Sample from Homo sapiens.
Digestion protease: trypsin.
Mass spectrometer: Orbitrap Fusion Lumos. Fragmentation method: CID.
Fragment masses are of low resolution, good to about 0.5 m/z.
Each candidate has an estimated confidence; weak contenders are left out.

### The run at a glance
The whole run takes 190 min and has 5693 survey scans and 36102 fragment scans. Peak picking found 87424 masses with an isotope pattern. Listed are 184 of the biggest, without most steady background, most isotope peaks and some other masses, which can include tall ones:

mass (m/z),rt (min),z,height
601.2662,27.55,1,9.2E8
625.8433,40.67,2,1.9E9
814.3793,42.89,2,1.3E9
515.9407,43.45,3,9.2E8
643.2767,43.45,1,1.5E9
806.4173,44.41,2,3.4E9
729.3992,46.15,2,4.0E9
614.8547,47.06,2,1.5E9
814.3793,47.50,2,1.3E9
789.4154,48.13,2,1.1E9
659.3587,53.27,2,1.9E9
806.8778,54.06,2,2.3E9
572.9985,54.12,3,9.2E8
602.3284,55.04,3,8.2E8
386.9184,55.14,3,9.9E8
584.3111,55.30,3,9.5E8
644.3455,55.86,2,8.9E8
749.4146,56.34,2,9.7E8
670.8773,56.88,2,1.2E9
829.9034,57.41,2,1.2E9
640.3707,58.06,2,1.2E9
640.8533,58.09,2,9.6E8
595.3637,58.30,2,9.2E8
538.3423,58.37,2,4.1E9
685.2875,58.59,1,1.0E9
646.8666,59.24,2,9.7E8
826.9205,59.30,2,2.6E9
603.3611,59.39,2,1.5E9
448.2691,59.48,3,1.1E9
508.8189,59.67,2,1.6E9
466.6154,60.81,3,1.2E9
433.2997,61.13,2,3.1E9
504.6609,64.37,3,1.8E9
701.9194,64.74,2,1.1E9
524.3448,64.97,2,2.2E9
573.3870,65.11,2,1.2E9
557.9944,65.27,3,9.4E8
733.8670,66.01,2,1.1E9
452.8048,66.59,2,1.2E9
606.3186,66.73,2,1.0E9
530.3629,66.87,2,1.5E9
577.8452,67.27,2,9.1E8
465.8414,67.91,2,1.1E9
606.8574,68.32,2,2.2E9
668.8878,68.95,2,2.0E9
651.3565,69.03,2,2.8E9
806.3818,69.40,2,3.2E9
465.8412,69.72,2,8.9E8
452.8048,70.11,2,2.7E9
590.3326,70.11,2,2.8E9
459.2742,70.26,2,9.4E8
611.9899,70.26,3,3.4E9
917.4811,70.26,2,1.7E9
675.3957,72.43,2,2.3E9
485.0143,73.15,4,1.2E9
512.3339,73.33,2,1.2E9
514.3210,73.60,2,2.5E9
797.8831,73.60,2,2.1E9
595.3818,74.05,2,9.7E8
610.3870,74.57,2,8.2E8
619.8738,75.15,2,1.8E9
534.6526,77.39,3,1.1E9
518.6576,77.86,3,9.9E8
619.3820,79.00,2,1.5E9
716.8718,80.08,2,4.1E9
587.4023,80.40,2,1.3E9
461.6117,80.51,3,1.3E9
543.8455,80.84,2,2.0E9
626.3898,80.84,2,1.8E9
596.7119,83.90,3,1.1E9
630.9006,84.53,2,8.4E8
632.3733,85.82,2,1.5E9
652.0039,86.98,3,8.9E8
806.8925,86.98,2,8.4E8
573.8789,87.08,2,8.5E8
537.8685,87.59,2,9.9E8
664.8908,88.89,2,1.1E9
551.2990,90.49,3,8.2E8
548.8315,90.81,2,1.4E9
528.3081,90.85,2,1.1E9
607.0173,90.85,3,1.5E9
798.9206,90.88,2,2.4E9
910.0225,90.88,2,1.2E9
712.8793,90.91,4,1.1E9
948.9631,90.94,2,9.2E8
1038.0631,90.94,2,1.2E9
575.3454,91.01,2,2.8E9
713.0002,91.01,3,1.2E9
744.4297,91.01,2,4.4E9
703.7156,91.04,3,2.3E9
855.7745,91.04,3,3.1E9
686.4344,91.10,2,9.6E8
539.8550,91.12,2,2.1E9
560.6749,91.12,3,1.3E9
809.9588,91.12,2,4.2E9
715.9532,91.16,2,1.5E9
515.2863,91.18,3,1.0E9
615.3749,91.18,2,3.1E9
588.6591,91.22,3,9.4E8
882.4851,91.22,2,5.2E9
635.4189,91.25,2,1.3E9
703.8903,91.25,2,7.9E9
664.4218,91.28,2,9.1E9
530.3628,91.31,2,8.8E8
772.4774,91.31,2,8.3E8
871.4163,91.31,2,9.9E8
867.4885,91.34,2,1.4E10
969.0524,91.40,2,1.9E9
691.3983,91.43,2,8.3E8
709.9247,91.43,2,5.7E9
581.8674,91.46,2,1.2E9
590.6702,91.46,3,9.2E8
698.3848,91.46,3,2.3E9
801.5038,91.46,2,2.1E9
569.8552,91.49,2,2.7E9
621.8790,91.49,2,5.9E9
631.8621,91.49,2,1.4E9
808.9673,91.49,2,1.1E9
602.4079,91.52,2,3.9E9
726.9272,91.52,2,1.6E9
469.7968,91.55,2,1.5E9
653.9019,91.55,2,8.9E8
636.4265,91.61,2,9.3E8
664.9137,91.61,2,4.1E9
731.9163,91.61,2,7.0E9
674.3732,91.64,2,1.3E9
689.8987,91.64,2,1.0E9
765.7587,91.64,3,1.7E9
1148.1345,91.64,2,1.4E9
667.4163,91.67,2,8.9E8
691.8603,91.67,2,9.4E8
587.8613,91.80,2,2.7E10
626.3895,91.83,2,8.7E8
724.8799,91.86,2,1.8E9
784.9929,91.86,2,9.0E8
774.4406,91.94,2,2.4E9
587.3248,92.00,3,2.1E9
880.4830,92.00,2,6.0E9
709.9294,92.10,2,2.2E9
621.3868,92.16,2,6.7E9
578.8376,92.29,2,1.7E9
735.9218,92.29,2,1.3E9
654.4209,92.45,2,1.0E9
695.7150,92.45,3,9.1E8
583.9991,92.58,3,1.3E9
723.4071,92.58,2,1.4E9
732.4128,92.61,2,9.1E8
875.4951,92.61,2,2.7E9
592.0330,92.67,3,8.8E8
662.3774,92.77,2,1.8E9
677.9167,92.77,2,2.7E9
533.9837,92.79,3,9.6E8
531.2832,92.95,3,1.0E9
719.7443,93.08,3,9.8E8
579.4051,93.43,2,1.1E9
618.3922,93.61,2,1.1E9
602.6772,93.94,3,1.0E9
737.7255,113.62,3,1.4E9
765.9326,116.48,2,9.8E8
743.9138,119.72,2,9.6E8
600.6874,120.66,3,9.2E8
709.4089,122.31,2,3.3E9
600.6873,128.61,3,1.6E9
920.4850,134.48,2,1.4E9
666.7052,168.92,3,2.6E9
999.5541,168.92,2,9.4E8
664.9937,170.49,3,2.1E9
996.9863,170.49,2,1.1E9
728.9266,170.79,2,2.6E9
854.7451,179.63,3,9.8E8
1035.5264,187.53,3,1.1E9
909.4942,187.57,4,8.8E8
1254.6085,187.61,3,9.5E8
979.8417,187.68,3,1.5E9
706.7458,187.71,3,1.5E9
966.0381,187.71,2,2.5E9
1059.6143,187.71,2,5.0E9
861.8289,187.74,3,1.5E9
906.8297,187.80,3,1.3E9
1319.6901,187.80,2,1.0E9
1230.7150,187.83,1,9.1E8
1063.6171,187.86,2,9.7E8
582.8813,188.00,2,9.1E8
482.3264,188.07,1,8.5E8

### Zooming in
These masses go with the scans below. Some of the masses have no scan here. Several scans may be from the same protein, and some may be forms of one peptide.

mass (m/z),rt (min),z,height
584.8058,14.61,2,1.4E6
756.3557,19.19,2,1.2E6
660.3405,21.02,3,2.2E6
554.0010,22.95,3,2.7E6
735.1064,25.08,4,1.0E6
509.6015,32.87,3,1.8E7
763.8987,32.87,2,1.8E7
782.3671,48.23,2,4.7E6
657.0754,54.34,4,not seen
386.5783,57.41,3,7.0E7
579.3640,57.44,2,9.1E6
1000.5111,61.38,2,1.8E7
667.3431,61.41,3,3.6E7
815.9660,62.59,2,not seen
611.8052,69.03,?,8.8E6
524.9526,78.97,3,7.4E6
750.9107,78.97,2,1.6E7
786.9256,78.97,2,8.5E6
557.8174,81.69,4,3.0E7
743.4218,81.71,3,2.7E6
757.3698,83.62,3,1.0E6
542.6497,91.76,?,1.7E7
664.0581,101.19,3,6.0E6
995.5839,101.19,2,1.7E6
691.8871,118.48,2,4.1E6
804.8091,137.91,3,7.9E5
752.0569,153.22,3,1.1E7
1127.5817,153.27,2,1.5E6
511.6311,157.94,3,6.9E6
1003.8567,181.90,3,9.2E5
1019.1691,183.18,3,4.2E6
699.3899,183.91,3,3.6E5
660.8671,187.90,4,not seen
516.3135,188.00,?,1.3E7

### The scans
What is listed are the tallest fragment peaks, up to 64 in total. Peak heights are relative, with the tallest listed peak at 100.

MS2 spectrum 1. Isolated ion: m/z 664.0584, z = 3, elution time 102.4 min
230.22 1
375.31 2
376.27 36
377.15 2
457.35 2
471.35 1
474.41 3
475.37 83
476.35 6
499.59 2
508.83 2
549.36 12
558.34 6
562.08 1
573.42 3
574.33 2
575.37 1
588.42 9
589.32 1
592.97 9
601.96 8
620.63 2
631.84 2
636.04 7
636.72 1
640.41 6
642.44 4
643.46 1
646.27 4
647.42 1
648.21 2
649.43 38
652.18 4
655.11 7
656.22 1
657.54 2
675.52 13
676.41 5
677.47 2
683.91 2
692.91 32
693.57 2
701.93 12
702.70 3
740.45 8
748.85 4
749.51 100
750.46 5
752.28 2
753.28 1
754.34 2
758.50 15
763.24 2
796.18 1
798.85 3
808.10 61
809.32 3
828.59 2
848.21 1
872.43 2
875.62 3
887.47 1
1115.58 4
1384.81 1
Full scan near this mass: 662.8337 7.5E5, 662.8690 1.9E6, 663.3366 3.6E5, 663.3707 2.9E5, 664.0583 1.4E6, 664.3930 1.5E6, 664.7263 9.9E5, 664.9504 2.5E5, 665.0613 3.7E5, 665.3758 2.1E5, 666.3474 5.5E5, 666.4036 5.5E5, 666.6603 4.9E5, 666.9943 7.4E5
Top hit: [TMT6plex]-QLGQSEGSVSLSLVK[TMT6plex] (99%)
Peaks accounted for: [(376.27, "y1+"), (377.15, "y1+ iso1"), (471.35, "b2+"), (475.37, "y2+"), (476.35, "y2+ iso1"), (508.83, "b8++"), (549.36, "b9-H2O++"), (558.34, "b9++"), (588.42, "y3+"), (589.32, "y3+ iso1"), (592.97, "b10-H2O++"), (601.96, "b10++"), (649.43, "b11-H2O++"), (675.52, "y4+"), (676.41, "y4+ iso1"), (692.91, "b12-H2O++"), (701.93, "b12++"), (749.51, "b13-H2O++"), (758.50, "b13++"), (798.85, "b14-H2O++"), (808.10, "b14++"), (875.62, "y6+"), (1115.58, "b9+")]

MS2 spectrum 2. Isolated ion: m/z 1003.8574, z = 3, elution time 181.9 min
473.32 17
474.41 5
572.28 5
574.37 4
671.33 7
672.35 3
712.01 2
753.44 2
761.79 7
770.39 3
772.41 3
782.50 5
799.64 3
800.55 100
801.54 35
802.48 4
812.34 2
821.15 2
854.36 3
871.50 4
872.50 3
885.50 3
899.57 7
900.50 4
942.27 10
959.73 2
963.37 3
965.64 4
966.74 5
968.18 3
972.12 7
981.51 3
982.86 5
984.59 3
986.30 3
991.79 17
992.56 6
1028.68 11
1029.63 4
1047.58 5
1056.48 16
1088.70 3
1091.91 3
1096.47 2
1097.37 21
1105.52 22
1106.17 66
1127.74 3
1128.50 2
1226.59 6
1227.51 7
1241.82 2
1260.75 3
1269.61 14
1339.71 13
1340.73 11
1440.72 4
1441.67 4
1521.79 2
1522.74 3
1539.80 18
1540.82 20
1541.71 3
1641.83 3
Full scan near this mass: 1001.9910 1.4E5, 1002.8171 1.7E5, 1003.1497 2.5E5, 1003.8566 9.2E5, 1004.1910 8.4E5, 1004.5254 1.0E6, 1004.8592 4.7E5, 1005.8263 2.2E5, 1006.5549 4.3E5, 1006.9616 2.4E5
Top hit: [TMT6plex]-DSSSM[Oxidation]MQTLLTVTQNVEVPETPK[TMT6plex] (75%); or [TMT6plex]-DSSSMM[Oxidation]QTLLTVTQNVEVPETPK[TMT6plex] (20%)
Fragments explained for the leading candidate: [(473.32, "y2+"), (474.41, "y2+ iso1"), (574.37, "y3+"), (753.44, "b5+"), (770.39, "b12++"), (782.50, "y5-H2O+"), (800.55, "y5+"), (801.54, "y5+ iso1"), (899.57, "y6+"), (900.50, "y6+ iso1"), (942.27, "b15++"), (991.79, "b16++"), (1028.68, "y7+"), (1029.63, "y7+ iso1"), (1056.48, "b17++"), (1105.52, "b18++"), (1127.74, "y8+"), (1226.59, "b9+"), (1241.82, "y9+"), (1269.61, "b21++"), (1339.71, "b10+"), (1340.73, "b10+ iso1"), (1440.72, "b11+"), (1441.67, "b11+ iso1"), (1521.79, "b12-H2O+"), (1522.74, "b12-NH3+"), (1539.80, "b12+"), (1540.82, "b12+ iso1")]

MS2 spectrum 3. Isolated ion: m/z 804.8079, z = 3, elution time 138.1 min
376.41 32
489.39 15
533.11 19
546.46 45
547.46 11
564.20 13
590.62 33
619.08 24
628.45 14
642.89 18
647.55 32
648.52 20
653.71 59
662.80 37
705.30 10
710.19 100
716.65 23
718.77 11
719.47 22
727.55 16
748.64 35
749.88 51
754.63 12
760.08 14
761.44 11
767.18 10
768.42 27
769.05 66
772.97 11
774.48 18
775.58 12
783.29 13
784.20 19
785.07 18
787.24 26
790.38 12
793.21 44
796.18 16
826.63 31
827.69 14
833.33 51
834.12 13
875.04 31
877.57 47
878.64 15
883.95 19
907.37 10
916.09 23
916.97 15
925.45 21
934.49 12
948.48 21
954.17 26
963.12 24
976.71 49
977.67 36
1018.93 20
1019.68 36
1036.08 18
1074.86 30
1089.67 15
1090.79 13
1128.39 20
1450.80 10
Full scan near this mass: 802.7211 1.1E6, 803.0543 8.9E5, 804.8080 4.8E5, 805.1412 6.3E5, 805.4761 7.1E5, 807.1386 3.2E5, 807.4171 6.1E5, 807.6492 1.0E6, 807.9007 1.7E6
Top hit: [TMT6plex]-ATLIVVHTDGSIVETTGLK[TMT6plex] (99%)
Peaks accounted for: [(376.41, "y1+"), (489.39, "y2+"), (533.11, "b8++"), (546.46, "y3+"), (547.46, "y3+ iso1"), (590.62, "b9++"), (619.08, "b10++"), (628.45, "b4+"), (647.55, "y4+"), (653.71, "b11-H2O++"), (662.80, "b11++"), (710.19, "b12-H2O++"), (716.65, "y12-H2O++"), (727.55, "b5+"), (748.64, "y5+"), (768.42, "b13++"), (826.63, "b6+"), (827.69, "b6+ iso1"), (833.33, "b14++"), (877.57, "y6+"), (878.64, "y6+ iso1"), (976.71, "y7+"), (977.67, "y7+ iso1"), (1089.67, "y8+"), (1090.79, "y8+ iso1")]

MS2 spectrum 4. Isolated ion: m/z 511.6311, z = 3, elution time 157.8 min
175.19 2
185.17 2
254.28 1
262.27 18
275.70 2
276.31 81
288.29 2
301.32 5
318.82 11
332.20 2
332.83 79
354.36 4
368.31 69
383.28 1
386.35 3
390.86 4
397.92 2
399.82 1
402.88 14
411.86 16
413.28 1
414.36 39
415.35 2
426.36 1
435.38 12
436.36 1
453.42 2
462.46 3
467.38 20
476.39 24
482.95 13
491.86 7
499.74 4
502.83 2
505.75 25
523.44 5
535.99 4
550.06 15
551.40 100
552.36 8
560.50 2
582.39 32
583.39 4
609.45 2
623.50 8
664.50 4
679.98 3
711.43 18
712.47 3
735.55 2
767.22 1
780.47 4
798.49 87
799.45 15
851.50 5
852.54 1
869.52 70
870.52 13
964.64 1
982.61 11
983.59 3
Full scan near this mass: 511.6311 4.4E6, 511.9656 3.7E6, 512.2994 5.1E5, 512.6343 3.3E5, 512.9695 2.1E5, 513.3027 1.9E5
Top hit: [TMT6plex]-ALHLASEFFLR (99%)
Peaks accounted for: [(175.19, "y1+"), (276.31, "b3++"), (288.29, "y2+"), (301.32, "b1+"), (332.83, "b4++"), (368.31, "b5++"), (386.35, "a2+"), (390.86, "y6-H2O++"), (402.88, "b6-H2O++"), (411.86, "b6++ or y10+++"), (414.36, "b2+"), (415.35, "b2+ iso1"), (435.38, "y3+"), (436.36, "y3+ iso1"), (467.38, "b7-H2O++"), (476.39, "b7++"), (482.95, "y8-H2O++"), (491.86, "y8++"), (505.75, "prec-H2O+++"), (523.44, "a3+"), (550.06, "b8++"), (551.40, "b3+"), (552.36, "b3+ iso1"), (560.50, "y9++"), (582.39, "y4+"), (583.39, "y4+ iso1"), (623.50, "b9++"), (664.50, "b4+"), (679.98, "b10++"), (711.43, "y5+"), (712.47, "y5+ iso1"), (735.55, "b5+"), (780.47, "y6-H2O+"), (798.49, "y6+"), (799.45, "y6+ iso1"), (851.50, "y7-H2O+"), (852.54, "y7-H2O+ iso1"), (869.52, "y7+"), (870.52, "y7+ iso1"), (982.61, "y8+"), (983.59, "y8+ iso1")]

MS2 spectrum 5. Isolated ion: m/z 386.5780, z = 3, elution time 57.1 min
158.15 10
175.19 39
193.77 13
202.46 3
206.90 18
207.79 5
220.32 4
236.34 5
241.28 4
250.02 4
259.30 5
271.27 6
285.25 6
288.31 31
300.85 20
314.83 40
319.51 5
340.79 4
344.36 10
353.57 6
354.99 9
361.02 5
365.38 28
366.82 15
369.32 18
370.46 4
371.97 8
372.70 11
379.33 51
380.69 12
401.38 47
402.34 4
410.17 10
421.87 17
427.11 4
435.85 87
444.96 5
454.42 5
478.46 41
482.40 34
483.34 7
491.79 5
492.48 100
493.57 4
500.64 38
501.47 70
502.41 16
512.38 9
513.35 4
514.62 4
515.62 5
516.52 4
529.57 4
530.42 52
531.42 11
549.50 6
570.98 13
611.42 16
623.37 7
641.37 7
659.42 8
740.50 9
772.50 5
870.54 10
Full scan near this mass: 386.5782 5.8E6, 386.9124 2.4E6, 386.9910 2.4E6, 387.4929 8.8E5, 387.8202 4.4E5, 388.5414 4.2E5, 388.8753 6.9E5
Top hit: [TMT6plex]-RLEELLR (95%)
Peaks accounted for: [(158.15, "y1-NH3+"), (175.19, "y1+"), (193.77, "b1++"), (271.27, "y2-NH3+"), (288.31, "y2+"), (314.83, "b3++"), (379.33, "b4++"), (380.69, "prec-H2O+++"), (401.38, "y3+"), (402.34, "y3+ iso1"), (435.85, "b5++"), (482.40, "b2-NH3+"), (483.34, "b2-NH3+ iso1"), (492.48, "b6++"), (512.38, "y4-H2O+"), (513.35, "y4-H2O+ iso1"), (530.42, "y4+"), (531.42, "y4+ iso1"), (611.42, "b3-NH3+"), (659.42, "y5+"), (772.50, "y6+"), (870.54, "b5+")]

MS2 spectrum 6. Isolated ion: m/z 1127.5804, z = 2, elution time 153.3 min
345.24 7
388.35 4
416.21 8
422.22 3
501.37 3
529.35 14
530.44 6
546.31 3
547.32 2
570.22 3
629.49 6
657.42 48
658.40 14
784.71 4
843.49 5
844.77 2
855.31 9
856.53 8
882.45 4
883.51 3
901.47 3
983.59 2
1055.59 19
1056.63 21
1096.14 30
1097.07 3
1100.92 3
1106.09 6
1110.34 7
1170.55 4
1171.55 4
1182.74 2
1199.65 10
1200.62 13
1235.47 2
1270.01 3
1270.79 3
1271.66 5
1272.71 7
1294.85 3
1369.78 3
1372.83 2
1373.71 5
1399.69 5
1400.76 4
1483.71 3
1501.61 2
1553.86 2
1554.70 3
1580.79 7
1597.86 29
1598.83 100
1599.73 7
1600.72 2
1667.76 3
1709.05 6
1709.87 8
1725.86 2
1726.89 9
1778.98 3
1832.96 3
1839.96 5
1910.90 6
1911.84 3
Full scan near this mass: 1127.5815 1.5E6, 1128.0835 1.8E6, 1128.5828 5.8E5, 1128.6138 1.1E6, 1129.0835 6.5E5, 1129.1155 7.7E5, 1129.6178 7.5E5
Top hit: [TMT6plex]-DALQPQTTDAEATIFFTR (99%)
Peaks accounted for: [(345.24, "b1+"), (388.35, "a2+"), (416.21, "b2+"), (501.37, "a3+"), (529.35, "b3+"), (530.44, "b3+ iso1"), (570.22, "y4+"), (629.49, "a4+"), (657.42, "b4+"), (658.40, "b4+ iso1"), (855.31, "y7+"), (882.45, "b6+"), (883.51, "b6+ iso1"), (983.59, "b7+"), (1055.59, "y9+"), (1056.63, "a8+"), (1170.55, "y10+"), (1182.74, "b9-NH3+"), (1199.65, "b9+"), (1271.66, "y11+"), (1372.83, "y12+"), (1399.69, "b11+"), (1400.76, "b11+ iso1"), (1483.71, "y13-NH3+"), (1553.86, "b13-H2O+"), (1554.70, "b13-NH3+"), (1580.79, "y14-NH3+"), (1597.86, "y14+"), (1725.86, "y15+")]

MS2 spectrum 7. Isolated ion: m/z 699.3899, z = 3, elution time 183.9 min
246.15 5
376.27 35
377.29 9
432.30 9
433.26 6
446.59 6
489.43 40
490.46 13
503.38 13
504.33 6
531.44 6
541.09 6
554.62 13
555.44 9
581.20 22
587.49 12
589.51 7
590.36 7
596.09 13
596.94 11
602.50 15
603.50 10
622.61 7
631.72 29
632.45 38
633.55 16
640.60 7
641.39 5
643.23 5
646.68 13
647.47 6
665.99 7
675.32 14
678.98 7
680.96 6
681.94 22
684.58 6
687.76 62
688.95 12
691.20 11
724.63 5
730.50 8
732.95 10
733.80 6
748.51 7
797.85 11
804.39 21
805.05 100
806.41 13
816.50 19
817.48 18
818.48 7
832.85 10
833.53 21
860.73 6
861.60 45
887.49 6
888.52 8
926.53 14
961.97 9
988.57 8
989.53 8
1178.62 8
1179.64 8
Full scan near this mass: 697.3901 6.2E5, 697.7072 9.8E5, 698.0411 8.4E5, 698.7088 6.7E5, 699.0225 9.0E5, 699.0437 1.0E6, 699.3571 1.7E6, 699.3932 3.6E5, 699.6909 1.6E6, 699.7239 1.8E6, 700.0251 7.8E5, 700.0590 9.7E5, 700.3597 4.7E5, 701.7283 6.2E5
Top hit: no reliable match

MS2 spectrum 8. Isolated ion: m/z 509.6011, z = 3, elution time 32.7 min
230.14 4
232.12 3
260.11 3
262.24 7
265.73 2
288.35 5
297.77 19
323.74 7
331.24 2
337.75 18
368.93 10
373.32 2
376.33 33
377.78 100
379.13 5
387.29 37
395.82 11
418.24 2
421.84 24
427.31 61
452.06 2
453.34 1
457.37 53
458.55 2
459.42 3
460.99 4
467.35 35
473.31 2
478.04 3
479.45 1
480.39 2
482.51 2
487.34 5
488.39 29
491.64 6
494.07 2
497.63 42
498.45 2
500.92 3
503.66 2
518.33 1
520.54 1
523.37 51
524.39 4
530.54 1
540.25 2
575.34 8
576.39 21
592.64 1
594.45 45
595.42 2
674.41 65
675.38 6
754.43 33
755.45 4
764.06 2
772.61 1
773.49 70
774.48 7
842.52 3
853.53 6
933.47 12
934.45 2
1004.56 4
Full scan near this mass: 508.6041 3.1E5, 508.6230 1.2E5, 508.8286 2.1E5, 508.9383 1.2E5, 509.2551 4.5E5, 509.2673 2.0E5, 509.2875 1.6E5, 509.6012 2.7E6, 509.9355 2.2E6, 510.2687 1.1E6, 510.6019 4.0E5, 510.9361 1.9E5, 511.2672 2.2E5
Top hit: [TMT6plex]-C[Carbamidomethyl]QGVVC[Carbamidomethyl]AM[Oxidation]K[TMT6plex] (99%)
Peaks accounted for: [(262.24, "y2++"), (297.77, "y3++"), (337.75, "b4++"), (368.93, "y4-H2O++"), (376.33, "y1+"), (377.78, "y4++"), (387.29, "b5++"), (427.31, "y5++"), (467.35, "b6++"), (518.33, "b2+"), (523.37, "y2+"), (524.39, "y2+ iso1"), (575.34, "b3+"), (576.39, "y3-H2O+ or b8++"), (594.45, "y3+"), (595.42, "y3+ iso1"), (674.41, "b4+"), (675.38, "b4+ iso1"), (754.43, "y4+"), (773.49, "b5+"), (774.48, "b5+ iso1"), (853.53, "y5+"), (933.47, "b6+"), (934.45, "b6+ iso1"), (1004.56, "b7+")]

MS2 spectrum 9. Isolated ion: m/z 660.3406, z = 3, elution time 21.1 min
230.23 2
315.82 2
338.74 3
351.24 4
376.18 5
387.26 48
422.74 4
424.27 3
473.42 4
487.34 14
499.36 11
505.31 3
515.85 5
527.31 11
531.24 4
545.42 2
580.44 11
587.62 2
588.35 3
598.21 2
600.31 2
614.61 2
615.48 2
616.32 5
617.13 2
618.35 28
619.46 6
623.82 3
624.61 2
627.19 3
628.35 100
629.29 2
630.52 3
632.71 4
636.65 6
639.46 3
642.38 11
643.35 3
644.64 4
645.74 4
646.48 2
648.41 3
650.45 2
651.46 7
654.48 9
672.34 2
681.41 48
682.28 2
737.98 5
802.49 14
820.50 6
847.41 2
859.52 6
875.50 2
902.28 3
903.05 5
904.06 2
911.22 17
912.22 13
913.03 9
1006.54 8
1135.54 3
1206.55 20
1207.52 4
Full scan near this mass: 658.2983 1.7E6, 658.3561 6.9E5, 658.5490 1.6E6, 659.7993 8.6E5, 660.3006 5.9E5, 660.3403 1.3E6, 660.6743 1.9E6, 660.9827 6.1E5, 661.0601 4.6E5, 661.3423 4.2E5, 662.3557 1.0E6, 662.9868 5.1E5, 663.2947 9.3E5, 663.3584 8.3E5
Top hit: [TMT6plex]-K[TMT6plex]ADAEGESDLENSR (99%)
Peaks accounted for: [(376.18, "y3+"), (387.26, "b3++"), (487.34, "b5++ or y4-H2O+"), (505.31, "y4+"), (515.85, "b6++"), (580.44, "b7++"), (600.31, "y5-H2O+"), (618.35, "y5+"), (619.46, "y5+ iso1"), (623.82, "b8++"), (630.52, "a2+"), (654.48, "prec-H2O+++"), (681.41, "b9++"), (737.98, "b10++"), (802.49, "b11++"), (820.50, "y7+"), (859.52, "b12++"), (903.05, "b13++"), (1006.54, "y9+"), (1135.54, "y10+"), (1206.55, "y11+"), (1207.52, "y11+ iso1")]

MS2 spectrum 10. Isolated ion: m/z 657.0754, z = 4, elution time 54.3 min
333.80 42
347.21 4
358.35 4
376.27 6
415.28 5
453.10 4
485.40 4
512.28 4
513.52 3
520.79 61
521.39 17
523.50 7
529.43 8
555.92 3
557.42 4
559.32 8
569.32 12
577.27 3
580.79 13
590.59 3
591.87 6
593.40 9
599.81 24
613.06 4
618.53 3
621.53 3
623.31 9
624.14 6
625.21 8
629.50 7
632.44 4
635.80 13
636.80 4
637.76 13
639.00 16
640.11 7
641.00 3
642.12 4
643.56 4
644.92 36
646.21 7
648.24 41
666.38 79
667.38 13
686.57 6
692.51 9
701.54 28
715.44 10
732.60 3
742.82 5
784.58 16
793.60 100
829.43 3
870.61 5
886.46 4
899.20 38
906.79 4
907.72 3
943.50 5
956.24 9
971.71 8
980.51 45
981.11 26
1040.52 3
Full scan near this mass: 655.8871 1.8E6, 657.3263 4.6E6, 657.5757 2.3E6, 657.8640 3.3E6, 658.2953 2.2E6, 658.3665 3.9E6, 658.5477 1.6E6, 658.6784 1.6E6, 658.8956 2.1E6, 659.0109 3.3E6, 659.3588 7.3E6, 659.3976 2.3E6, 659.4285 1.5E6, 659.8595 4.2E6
Top hit: [TMT6plex]-HGGSFPGGR[Dimethyl]FGSPSPGGYPGSYSR (85%)
Peaks accounted for: [(333.80, "y6++"), (512.28, "y4+"), (520.79, "y10++"), (529.43, "b14+++"), (569.32, "y5+"), (613.06, "y12++"), (637.76, "y19+++"), (666.38, "y6+"), (667.38, "y6+ iso1"), (692.51, "b12-H2O++"), (701.54, "b12++"), (715.44, "b5+"), (784.58, "b14-H2O++ or a6+"), (793.60, "b14++"), (829.43, "y7+"), (886.46, "y8+"), (899.20, "b17++"), (943.50, "y9+"), (956.24, "y19++"), (980.51, "b18++"), (1040.52, "y10+")]

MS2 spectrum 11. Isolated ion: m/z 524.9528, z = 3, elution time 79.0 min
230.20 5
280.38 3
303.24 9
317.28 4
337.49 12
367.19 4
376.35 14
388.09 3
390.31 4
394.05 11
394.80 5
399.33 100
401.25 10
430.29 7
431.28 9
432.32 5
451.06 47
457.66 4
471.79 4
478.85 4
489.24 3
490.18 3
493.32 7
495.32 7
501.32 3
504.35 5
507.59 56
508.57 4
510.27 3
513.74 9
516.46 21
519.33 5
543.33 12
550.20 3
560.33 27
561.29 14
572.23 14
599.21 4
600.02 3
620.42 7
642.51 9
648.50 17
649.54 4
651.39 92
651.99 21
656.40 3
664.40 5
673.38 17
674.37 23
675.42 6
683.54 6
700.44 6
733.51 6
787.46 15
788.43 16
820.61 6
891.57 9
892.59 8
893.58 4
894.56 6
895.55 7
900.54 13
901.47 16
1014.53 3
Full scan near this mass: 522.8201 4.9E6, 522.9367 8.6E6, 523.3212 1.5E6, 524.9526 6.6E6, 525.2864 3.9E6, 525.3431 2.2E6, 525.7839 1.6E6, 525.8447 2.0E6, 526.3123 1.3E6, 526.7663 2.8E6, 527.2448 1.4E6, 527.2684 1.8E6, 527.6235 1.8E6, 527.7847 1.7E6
Top hit: [TMT6plex]-EEADLLLEQQR (99%)
Peaks accounted for: [(303.24, "y2+"), (337.49, "y5++"), (394.05, "y6++ or b5++"), (431.28, "y3+"), (451.06, "b6++"), (507.59, "b7++ or y8++"), (543.33, "y9++ or y4-NH3+"), (560.33, "y4+"), (572.23, "b8++"), (673.38, "y5+"), (674.37, "b4+"), (675.42, "b4+ iso1"), (787.46, "b5+"), (900.54, "b6+"), (1014.53, "y8+")]

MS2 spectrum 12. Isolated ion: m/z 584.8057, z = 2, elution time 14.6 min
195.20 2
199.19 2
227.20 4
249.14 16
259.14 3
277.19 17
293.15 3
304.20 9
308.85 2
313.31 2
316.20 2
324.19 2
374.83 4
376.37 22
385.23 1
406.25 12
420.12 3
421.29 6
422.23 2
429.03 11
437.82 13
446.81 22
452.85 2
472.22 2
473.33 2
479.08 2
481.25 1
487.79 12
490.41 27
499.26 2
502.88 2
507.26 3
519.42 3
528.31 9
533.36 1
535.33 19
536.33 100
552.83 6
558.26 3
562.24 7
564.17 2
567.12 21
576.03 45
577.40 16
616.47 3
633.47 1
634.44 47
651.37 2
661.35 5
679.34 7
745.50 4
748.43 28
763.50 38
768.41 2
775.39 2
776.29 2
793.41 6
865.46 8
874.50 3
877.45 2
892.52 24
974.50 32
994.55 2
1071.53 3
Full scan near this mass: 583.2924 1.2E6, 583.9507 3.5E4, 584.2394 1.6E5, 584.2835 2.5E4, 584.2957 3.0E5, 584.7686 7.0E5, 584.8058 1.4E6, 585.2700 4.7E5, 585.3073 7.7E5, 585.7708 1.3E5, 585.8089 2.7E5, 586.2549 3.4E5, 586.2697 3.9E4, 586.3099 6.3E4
Top hit: LYEEGSNK[TMT6plex] (99%)
Peaks accounted for: [(249.14, "a2+"), (259.14, "b2-H2O+"), (277.19, "b2+"), (376.37, "y1+"), (406.25, "b3+"), (437.82, "y6-H2O++"), (446.81, "y6++"), (490.41, "y2+"), (507.26, "a4+"), (528.31, "y7++"), (535.33, "b4+"), (576.03, "prec-H2O++"), (577.40, "y3+"), (616.47, "y4-H2O+"), (634.44, "y4+"), (661.35, "b6-H2O+"), (679.34, "b6+"), (745.50, "y5-H2O+"), (763.50, "y5+"), (775.39, "b7-H2O+"), (793.41, "b7+"), (874.50, "y6-H2O+"), (892.52, "y6+")]

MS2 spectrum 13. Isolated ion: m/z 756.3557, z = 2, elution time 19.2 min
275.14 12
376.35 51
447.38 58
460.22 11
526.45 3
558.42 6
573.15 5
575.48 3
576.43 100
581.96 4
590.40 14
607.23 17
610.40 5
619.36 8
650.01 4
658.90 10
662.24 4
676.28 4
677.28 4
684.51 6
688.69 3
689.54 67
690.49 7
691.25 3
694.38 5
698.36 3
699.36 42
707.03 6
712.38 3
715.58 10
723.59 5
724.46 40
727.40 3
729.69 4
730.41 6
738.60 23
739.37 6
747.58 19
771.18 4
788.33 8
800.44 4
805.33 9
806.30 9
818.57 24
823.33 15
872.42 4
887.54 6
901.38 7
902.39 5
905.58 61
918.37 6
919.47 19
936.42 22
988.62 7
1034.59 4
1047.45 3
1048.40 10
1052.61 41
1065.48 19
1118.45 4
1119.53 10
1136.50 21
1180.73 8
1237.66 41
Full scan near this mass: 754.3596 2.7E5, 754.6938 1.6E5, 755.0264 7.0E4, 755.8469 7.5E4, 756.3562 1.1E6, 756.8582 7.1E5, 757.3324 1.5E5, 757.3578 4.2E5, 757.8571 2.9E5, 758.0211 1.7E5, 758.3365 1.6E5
Top hit: NC[Carbamidomethyl]GQM[Oxidation]SEIEAK[TMT6plex] (99%)
Peaks accounted for: [(275.14, "b2+"), (376.35, "y1+"), (447.38, "y2+"), (460.22, "b4+"), (558.42, "y3-H2O+"), (576.43, "y3+"), (607.23, "b5+"), (619.36, "y9++"), (676.28, "b6-H2O+"), (689.54, "y4+"), (690.49, "y4+ iso1"), (694.38, "b6+"), (699.36, "y10++"), (747.58, "prec-H2O++"), (800.44, "y5-H2O+"), (805.33, "b7-H2O+"), (806.30, "b7-NH3+"), (818.57, "y5+"), (823.33, "b7+"), (887.54, "y6-H2O+"), (905.58, "y6+"), (918.37, "b8-H2O+"), (919.47, "b8-NH3+"), (936.42, "b8+"), (1034.59, "y7-H2O+"), (1047.45, "b9-H2O+"), (1048.40, "b9-NH3+"), (1052.61, "y7+"), (1065.48, "b9+"), (1118.45, "b10-H2O+"), (1119.53, "b10-NH3+"), (1136.50, "b10+"), (1180.73, "y8+"), (1237.66, "y9+")]

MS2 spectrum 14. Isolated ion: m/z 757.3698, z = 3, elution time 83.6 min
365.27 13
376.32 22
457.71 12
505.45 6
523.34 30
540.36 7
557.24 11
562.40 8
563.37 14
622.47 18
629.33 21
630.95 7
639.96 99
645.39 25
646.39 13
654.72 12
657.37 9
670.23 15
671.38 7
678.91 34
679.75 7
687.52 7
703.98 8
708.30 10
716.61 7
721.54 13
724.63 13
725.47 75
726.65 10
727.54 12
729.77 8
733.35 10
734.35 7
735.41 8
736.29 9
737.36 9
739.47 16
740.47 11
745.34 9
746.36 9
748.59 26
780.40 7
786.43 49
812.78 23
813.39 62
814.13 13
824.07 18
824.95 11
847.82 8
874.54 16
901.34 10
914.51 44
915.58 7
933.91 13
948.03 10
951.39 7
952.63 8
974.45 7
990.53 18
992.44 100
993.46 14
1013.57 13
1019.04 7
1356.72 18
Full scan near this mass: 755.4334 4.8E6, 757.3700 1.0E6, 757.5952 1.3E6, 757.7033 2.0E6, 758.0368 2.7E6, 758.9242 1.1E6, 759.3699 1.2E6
Top hit: [TMT6plex]-M[Oxidation]DAPDGC[Carbamidomethyl]PPAVYEVM[Oxidation]K[TMT6plex] (99%)
Peaks accounted for: [(376.32, "y1+"), (505.45, "y2-H2O+"), (523.34, "y2+"), (563.37, "b3+"), (622.47, "y3+"), (629.33, "b10++"), (630.95, "y9-H2O++"), (639.96, "y9++"), (678.91, "b11++"), (739.47, "y11-H2O++"), (748.59, "y11++"), (874.54, "b14++"), (914.51, "y5+"), (915.58, "y5+ iso1"), (974.45, "b7-H2O+"), (992.44, "b7+"), (993.46, "b7+ iso1"), (1013.57, "y6+"), (1356.72, "b11+")]

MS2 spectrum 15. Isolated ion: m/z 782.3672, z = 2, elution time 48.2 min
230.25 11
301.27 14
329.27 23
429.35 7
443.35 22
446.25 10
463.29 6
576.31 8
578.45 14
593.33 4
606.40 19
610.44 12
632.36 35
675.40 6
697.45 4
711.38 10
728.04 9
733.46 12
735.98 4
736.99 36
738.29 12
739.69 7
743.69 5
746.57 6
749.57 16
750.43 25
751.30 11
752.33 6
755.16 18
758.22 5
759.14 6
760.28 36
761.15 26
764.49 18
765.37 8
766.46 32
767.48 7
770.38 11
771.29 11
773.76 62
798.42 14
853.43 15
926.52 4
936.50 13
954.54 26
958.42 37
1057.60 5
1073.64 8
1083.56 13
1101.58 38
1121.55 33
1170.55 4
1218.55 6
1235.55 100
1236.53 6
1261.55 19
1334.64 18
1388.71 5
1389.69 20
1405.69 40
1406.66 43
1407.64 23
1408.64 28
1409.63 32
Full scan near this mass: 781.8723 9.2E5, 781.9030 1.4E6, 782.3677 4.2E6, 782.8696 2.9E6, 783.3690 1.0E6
Top hit: [TMT6plex]-VNYC[Carbamidomethyl]STFC[Carbamidomethyl]QR (99%)
Peaks accounted for: [(301.27, "a1+"), (329.27, "b1+"), (443.35, "b2+"), (446.25, "y3-NH3+"), (463.29, "y3+"), (578.45, "a3+"), (593.33, "y4-NH3+"), (606.40, "b3+"), (610.44, "y4+"), (711.38, "y5+"), (766.46, "b4+"), (767.48, "b4+ iso1"), (773.76, "prec-H2O++"), (798.42, "y6+"), (853.43, "b5+"), (926.52, "a6+"), (936.50, "b6-H2O+"), (954.54, "b6+"), (958.42, "y7+"), (1073.64, "a7+"), (1083.56, "b7-H2O+"), (1101.58, "b7+"), (1121.55, "y8+"), (1218.55, "y9-NH3+"), (1235.55, "y9+"), (1236.53, "y9+ iso1"), (1261.55, "b8+"), (1389.69, "b9+")]

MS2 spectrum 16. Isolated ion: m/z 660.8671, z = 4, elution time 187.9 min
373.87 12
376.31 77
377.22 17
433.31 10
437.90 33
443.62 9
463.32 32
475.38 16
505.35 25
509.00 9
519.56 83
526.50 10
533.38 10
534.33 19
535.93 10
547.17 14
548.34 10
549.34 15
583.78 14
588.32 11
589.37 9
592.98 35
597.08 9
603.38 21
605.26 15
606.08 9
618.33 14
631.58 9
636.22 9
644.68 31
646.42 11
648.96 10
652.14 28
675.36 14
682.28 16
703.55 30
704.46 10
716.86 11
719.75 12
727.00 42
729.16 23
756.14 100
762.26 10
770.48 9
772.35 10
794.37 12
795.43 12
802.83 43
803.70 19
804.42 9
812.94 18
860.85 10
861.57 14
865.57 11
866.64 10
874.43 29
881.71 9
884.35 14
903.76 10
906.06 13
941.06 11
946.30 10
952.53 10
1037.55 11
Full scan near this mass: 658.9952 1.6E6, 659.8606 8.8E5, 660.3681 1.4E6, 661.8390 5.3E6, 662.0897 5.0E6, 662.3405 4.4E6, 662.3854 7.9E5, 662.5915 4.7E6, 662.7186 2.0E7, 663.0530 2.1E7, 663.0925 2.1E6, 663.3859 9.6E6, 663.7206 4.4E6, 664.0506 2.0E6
Top hit: [TMT6plex]-VSQMAQYFEPLTLAAVGAASK[TMT6plex] (95%)
Peaks accounted for: [(376.31, "y1+"), (377.22, "y1+ iso1"), (437.90, "b6++"), (463.32, "y2+"), (534.33, "y3+"), (588.32, "y4-NH3+"), (592.98, "b8++"), (675.36, "b4+"), (729.16, "y13++"), (802.83, "y14++"), (812.94, "b12++"), (874.43, "b6+"), (1037.55, "b7+")]

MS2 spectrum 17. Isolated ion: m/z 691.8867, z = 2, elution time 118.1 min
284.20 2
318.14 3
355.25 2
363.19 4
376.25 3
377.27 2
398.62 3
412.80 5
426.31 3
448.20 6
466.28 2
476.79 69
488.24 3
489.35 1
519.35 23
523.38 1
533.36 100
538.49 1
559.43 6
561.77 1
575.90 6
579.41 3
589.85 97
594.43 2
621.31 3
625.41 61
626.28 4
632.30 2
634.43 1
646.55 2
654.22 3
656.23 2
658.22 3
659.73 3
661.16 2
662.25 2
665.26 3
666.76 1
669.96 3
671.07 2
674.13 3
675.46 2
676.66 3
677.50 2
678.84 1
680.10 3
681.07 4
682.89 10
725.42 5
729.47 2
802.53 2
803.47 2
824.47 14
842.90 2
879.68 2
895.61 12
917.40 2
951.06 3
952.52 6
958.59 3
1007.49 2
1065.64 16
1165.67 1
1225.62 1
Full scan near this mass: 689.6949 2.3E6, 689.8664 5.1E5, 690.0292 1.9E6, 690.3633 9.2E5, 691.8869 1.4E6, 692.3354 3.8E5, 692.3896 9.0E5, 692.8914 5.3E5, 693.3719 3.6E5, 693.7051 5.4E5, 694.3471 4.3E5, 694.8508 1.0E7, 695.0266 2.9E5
Top hit: [TMT6plex]-HVGMAVAGLLAD (99%)
Peaks accounted for: [(318.14, "y3+"), (448.20, "b2-H2O+"), (466.28, "b2+"), (476.79, "b8++"), (488.24, "y5+"), (533.36, "b9++"), (559.43, "y6+"), (589.85, "b10++"), (625.41, "b11++"), (654.22, "b4+"), (682.89, "prec-H2O++"), (725.42, "b5+"), (824.47, "b6+"), (895.61, "b7+"), (917.40, "y10+"), (952.52, "b8+"), (1065.64, "b9+")]

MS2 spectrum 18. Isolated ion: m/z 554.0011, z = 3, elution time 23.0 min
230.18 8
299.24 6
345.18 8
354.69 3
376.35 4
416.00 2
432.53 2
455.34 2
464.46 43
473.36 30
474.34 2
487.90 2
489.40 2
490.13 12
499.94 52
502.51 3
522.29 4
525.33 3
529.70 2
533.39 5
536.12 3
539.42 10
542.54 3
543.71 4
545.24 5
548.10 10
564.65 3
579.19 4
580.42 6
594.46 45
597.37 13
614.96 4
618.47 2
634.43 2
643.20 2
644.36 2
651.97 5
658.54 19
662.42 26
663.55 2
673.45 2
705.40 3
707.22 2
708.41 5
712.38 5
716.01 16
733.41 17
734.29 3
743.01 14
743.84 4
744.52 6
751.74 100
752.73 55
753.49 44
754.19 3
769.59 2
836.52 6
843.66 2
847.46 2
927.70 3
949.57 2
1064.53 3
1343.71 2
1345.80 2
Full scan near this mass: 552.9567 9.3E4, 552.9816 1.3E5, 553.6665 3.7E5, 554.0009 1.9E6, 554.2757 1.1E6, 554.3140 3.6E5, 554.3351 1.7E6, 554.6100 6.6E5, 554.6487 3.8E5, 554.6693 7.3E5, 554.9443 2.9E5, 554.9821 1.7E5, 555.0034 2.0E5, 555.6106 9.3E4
Top hit: [TMT6plex]-DSTEAPK[TMT6plex]PK[TMT6plex] (99%)
Peaks accounted for: [(345.18, "b1+"), (376.35, "y1+"), (464.46, "y4++"), (473.36, "y2+"), (474.34, "y2+ iso1"), (499.94, "y5++"), (533.39, "b3+"), (548.10, "prec-H2O+++"), (564.65, "y6++"), (594.46, "b7++"), (614.96, "y7++"), (643.20, "b8++"), (658.54, "y8++"), (662.42, "b4+"), (663.55, "b4+ iso1"), (733.41, "b5+"), (734.29, "b5+ iso1"), (927.70, "y4+")]

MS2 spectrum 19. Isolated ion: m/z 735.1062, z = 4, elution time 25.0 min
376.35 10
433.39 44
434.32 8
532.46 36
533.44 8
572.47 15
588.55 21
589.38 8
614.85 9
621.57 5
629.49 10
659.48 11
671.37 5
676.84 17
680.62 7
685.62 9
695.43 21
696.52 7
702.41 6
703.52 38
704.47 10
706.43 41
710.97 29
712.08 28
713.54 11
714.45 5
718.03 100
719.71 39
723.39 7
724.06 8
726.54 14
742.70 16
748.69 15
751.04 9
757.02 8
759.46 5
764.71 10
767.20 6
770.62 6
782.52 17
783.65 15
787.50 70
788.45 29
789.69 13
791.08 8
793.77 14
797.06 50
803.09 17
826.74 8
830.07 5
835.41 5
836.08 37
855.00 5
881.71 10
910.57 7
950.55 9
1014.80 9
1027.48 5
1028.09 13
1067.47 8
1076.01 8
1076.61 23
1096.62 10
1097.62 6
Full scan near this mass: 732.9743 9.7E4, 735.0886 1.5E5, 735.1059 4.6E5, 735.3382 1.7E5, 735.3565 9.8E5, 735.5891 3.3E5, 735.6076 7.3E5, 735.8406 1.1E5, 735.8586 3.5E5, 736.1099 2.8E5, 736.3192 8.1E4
Top hit: [TMT6plex]-ETQAQPPDGDHSPGN[Deamidated]HEQSYVGK[TMT6plex] (80%); or [TMT6plex]-ETQAQPPDGDHSPGNHEQ[Deamidated]SYVGK[TMT6plex] (10%)
Fragments explained for the leading candidate: [(376.35, "y1+"), (433.39, "y2+"), (434.32, "y2+ iso1"), (532.46, "y3+"), (533.44, "y3+ iso1"), (614.85, "y15+++"), (659.48, "b4+"), (685.62, "y17+++"), (695.43, "y4+"), (696.52, "y4+ iso1"), (703.52, "b11++"), (718.03, "y18+++"), (719.71, "b18+++"), (723.39, "y11++"), (748.69, "b19+++"), (759.46, "a5+"), (767.20, "y12++"), (782.52, "y5+"), (787.50, "b5+"), (788.45, "b5+ iso1"), (803.09, "b20+++"), (835.41, "y13++"), (881.71, "b15++"), (910.57, "y6+"), (1014.80, "b17++"), (1027.48, "y17++"), (1076.01, "y18++"), (1096.62, "b8+"), (1097.62, "b8+ iso1")]

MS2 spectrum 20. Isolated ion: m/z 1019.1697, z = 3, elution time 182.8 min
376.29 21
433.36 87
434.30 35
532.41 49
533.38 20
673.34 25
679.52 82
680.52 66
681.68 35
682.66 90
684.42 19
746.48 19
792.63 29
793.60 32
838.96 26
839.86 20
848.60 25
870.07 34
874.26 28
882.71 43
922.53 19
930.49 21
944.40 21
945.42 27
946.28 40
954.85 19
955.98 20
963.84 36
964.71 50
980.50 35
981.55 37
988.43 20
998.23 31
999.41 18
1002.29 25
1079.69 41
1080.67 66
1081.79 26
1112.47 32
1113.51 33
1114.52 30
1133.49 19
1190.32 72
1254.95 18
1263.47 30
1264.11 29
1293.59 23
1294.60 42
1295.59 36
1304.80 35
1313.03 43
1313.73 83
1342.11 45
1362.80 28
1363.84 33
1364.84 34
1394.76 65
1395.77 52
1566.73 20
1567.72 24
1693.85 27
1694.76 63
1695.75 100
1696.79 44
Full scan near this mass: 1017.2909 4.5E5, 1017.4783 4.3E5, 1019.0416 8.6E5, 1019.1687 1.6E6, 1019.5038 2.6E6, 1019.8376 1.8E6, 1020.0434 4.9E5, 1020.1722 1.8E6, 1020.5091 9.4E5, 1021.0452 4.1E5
Top hit: unidentified

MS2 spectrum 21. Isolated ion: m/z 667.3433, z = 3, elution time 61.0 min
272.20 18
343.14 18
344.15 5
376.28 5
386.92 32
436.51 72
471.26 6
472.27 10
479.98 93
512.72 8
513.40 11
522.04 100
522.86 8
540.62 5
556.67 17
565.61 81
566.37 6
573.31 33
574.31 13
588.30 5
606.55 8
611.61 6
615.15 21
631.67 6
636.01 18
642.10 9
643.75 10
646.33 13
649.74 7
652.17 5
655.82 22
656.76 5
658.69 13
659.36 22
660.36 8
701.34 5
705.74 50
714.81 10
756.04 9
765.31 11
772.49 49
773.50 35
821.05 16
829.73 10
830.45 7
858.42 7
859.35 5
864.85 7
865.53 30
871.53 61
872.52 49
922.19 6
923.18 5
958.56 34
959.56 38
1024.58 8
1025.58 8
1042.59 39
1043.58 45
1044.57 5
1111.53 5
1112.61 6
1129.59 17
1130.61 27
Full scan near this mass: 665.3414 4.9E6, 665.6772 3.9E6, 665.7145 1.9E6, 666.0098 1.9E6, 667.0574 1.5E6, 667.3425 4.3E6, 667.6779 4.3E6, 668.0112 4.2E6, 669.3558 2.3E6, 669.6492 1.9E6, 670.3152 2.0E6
Top hit: [TMT6plex]-DGGEALVSPDGTVTEAPR (99%)
Peaks accounted for: [(272.20, "y2+"), (343.14, "y3+"), (472.27, "y4+"), (479.98, "b8++"), (522.04, "y10++"), (565.61, "y11++"), (573.31, "y5+"), (574.31, "y5+ iso1"), (588.30, "b4+"), (615.15, "y12++"), (655.82, "b12-H2O++"), (659.36, "b5+"), (660.36, "b5+ iso1"), (714.81, "b13++"), (756.04, "b14-H2O++"), (765.31, "b14++"), (772.49, "b6+"), (773.50, "y7+"), (829.73, "b15++"), (830.45, "y8+"), (871.53, "b7+"), (958.56, "b8+"), (1024.58, "y10-H2O+"), (1025.58, "y10-NH3+"), (1042.59, "y10+"), (1112.61, "y11-NH3+"), (1129.59, "y11+")]

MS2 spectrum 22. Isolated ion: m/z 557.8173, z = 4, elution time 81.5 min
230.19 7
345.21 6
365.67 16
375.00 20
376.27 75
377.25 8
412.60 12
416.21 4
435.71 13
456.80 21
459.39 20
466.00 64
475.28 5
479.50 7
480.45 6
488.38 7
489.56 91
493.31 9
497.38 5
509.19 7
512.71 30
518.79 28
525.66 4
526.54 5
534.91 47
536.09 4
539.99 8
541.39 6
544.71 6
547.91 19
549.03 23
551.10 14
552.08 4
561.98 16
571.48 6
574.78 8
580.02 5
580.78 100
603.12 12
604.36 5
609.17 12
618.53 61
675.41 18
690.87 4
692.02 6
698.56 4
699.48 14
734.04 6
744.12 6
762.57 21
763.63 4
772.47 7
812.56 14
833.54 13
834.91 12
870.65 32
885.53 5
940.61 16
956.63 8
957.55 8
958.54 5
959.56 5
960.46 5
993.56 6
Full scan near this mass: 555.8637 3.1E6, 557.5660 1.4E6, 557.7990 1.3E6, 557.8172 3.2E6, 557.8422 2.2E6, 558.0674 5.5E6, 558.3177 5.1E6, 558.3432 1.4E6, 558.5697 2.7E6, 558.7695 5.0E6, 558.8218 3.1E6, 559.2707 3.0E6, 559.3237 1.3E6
Top hit: [TMT6plex]-DK[TMT6plex]PWHIC[Carbamidomethyl]ASDAIK[TMT6plex] (99%)
Peaks accounted for: [(345.21, "b1+"), (376.27, "y1+"), (377.25, "y1+ iso1"), (466.00, "b7+++"), (489.56, "y2+ or b8+++"), (493.31, "b4++"), (497.38, "y7++"), (518.79, "b9+++"), (561.98, "b5++"), (580.78, "b11+++"), (618.53, "b6++"), (675.41, "y4+"), (698.56, "b7++"), (734.04, "b8++"), (762.57, "y5+"), (763.63, "y5+ iso1"), (833.54, "y6+"), (834.91, "b10++"), (870.65, "b11++"), (993.56, "y7+")]

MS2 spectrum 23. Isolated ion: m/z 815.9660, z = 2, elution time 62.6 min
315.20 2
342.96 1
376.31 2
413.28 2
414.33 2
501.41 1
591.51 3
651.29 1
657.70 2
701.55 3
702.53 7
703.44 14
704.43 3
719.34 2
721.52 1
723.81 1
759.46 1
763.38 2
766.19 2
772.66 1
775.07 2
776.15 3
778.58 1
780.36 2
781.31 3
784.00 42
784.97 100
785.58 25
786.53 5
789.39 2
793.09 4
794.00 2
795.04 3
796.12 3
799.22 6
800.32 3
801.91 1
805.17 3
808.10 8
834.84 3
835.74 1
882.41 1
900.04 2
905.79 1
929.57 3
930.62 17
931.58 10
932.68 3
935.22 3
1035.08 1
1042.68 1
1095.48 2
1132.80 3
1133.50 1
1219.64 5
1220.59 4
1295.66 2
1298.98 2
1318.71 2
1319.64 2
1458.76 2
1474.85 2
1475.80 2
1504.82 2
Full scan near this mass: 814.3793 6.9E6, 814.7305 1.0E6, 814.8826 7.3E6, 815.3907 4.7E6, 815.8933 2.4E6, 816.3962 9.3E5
Top hit: not identified

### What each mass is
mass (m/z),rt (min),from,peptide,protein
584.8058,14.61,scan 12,LYEEGSNK[TMT6plex],PSMA3
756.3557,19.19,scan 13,NC[Carbamidomethyl]GQM[Oxidation]SEIEAK[TMT6plex],TLN1
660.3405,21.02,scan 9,[TMT6plex]-K[TMT6plex]ADAEGESDLENSR,TLN1
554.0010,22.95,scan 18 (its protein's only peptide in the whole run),[TMT6plex]-DSTEAPK[TMT6plex]PK[TMT6plex],INTS1 (rests on one peptide)
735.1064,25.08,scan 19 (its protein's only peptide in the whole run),[TMT6plex]-ETQAQPPDGDHSPGN[Deamidated]HEQSYVGK[TMT6plex] (site uncertain),PEX16 (rests on one peptide)
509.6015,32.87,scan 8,[TMT6plex]-C[Carbamidomethyl]QGVVC[Carbamidomethyl]AM[Oxidation]K[TMT6plex],CSDE1
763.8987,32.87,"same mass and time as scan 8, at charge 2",[TMT6plex]-C[Carbamidomethyl]QGVVC[Carbamidomethyl]AM[Oxidation]K[TMT6plex],CSDE1
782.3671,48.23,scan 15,[TMT6plex]-VNYC[Carbamidomethyl]STFC[Carbamidomethyl]QR,DEAF1
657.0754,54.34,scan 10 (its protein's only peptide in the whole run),[TMT6plex]-HGGSFPGGR[Dimethyl]FGSPSPGGYPGSYSR,MPLKIP (rests on one peptide)
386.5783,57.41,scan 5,[TMT6plex]-RLEELLR,MTREX (or a close relative)
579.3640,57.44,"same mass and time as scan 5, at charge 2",[TMT6plex]-RLEELLR,MTREX (or a close relative)
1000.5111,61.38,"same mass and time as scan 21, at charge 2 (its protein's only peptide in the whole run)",[TMT6plex]-DGGEALVSPDGTVTEAPR,AHCYL2 (rests on one peptide)
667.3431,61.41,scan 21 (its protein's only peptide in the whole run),[TMT6plex]-DGGEALVSPDGTVTEAPR,AHCYL2 (rests on one peptide)
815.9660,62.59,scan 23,no label,-
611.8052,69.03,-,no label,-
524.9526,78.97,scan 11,[TMT6plex]-EEADLLLEQQR,KIF1B (or a close relative)
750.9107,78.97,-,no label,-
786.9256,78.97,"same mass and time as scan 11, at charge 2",[TMT6plex]-EEADLLLEQQR,KIF1B (or a close relative)
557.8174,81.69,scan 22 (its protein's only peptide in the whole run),[TMT6plex]-DK[TMT6plex]PWHIC[Carbamidomethyl]ASDAIK[TMT6plex],ARL6 (rests on one peptide)
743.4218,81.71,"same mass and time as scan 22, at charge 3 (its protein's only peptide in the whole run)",[TMT6plex]-DK[TMT6plex]PWHIC[Carbamidomethyl]ASDAIK[TMT6plex],ARL6 (rests on one peptide)
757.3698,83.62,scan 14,[TMT6plex]-M[Oxidation]DAPDGC[Carbamidomethyl]PPAVYEVM[Oxidation]K[TMT6plex],CSK
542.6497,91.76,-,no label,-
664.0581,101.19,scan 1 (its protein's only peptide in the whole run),[TMT6plex]-QLGQSEGSVSLSLVK[TMT6plex],REXO4 (rests on one peptide)
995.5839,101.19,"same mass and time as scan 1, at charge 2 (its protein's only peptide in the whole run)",[TMT6plex]-QLGQSEGSVSLSLVK[TMT6plex],REXO4 (rests on one peptide)
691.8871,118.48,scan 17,[TMT6plex]-HVGMAVAGLLAD,PSMA3
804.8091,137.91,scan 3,[TMT6plex]-ATLIVVHTDGSIVETTGLK[TMT6plex],DEAF1
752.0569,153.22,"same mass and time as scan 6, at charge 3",[TMT6plex]-DALQPQTTDAEATIFFTR,PIK3C2A
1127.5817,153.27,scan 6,[TMT6plex]-DALQPQTTDAEATIFFTR,PIK3C2A
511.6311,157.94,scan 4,[TMT6plex]-ALHLASEFFLR,PDS5A
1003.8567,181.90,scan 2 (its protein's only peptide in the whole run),[TMT6plex]-DSSSM[Oxidation]MQTLLTVTQNVEVPETPK[TMT6plex] (site uncertain),MAGED2 (rests on one peptide)
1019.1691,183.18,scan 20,no label,-
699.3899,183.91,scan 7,no label,-
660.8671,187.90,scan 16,[TMT6plex]-VSQMAQYFEPLTLAAVGAASK[TMT6plex],TLN1
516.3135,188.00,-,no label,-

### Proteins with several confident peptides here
- Scans 3 and 15: 2 peptides of Deformed epidermal autoregulatory factor 1 homolog (DEAF1, O75398). These scans cover residues 146-164 and 521-530 of its 565 residues.
- Scans 9, 13 and 16: 3 peptides of Talin-1 (TLN1, Q9Y490). These scans cover residues 285-295, 841-854 and 1731-1751 of its 2541 residues.
- Scans 12 and 17: 2 peptides of Proteasome subunit alpha type-3 (PSMA3, P25788). These scans cover residues 58-65 and 73-84 of its 255 residues.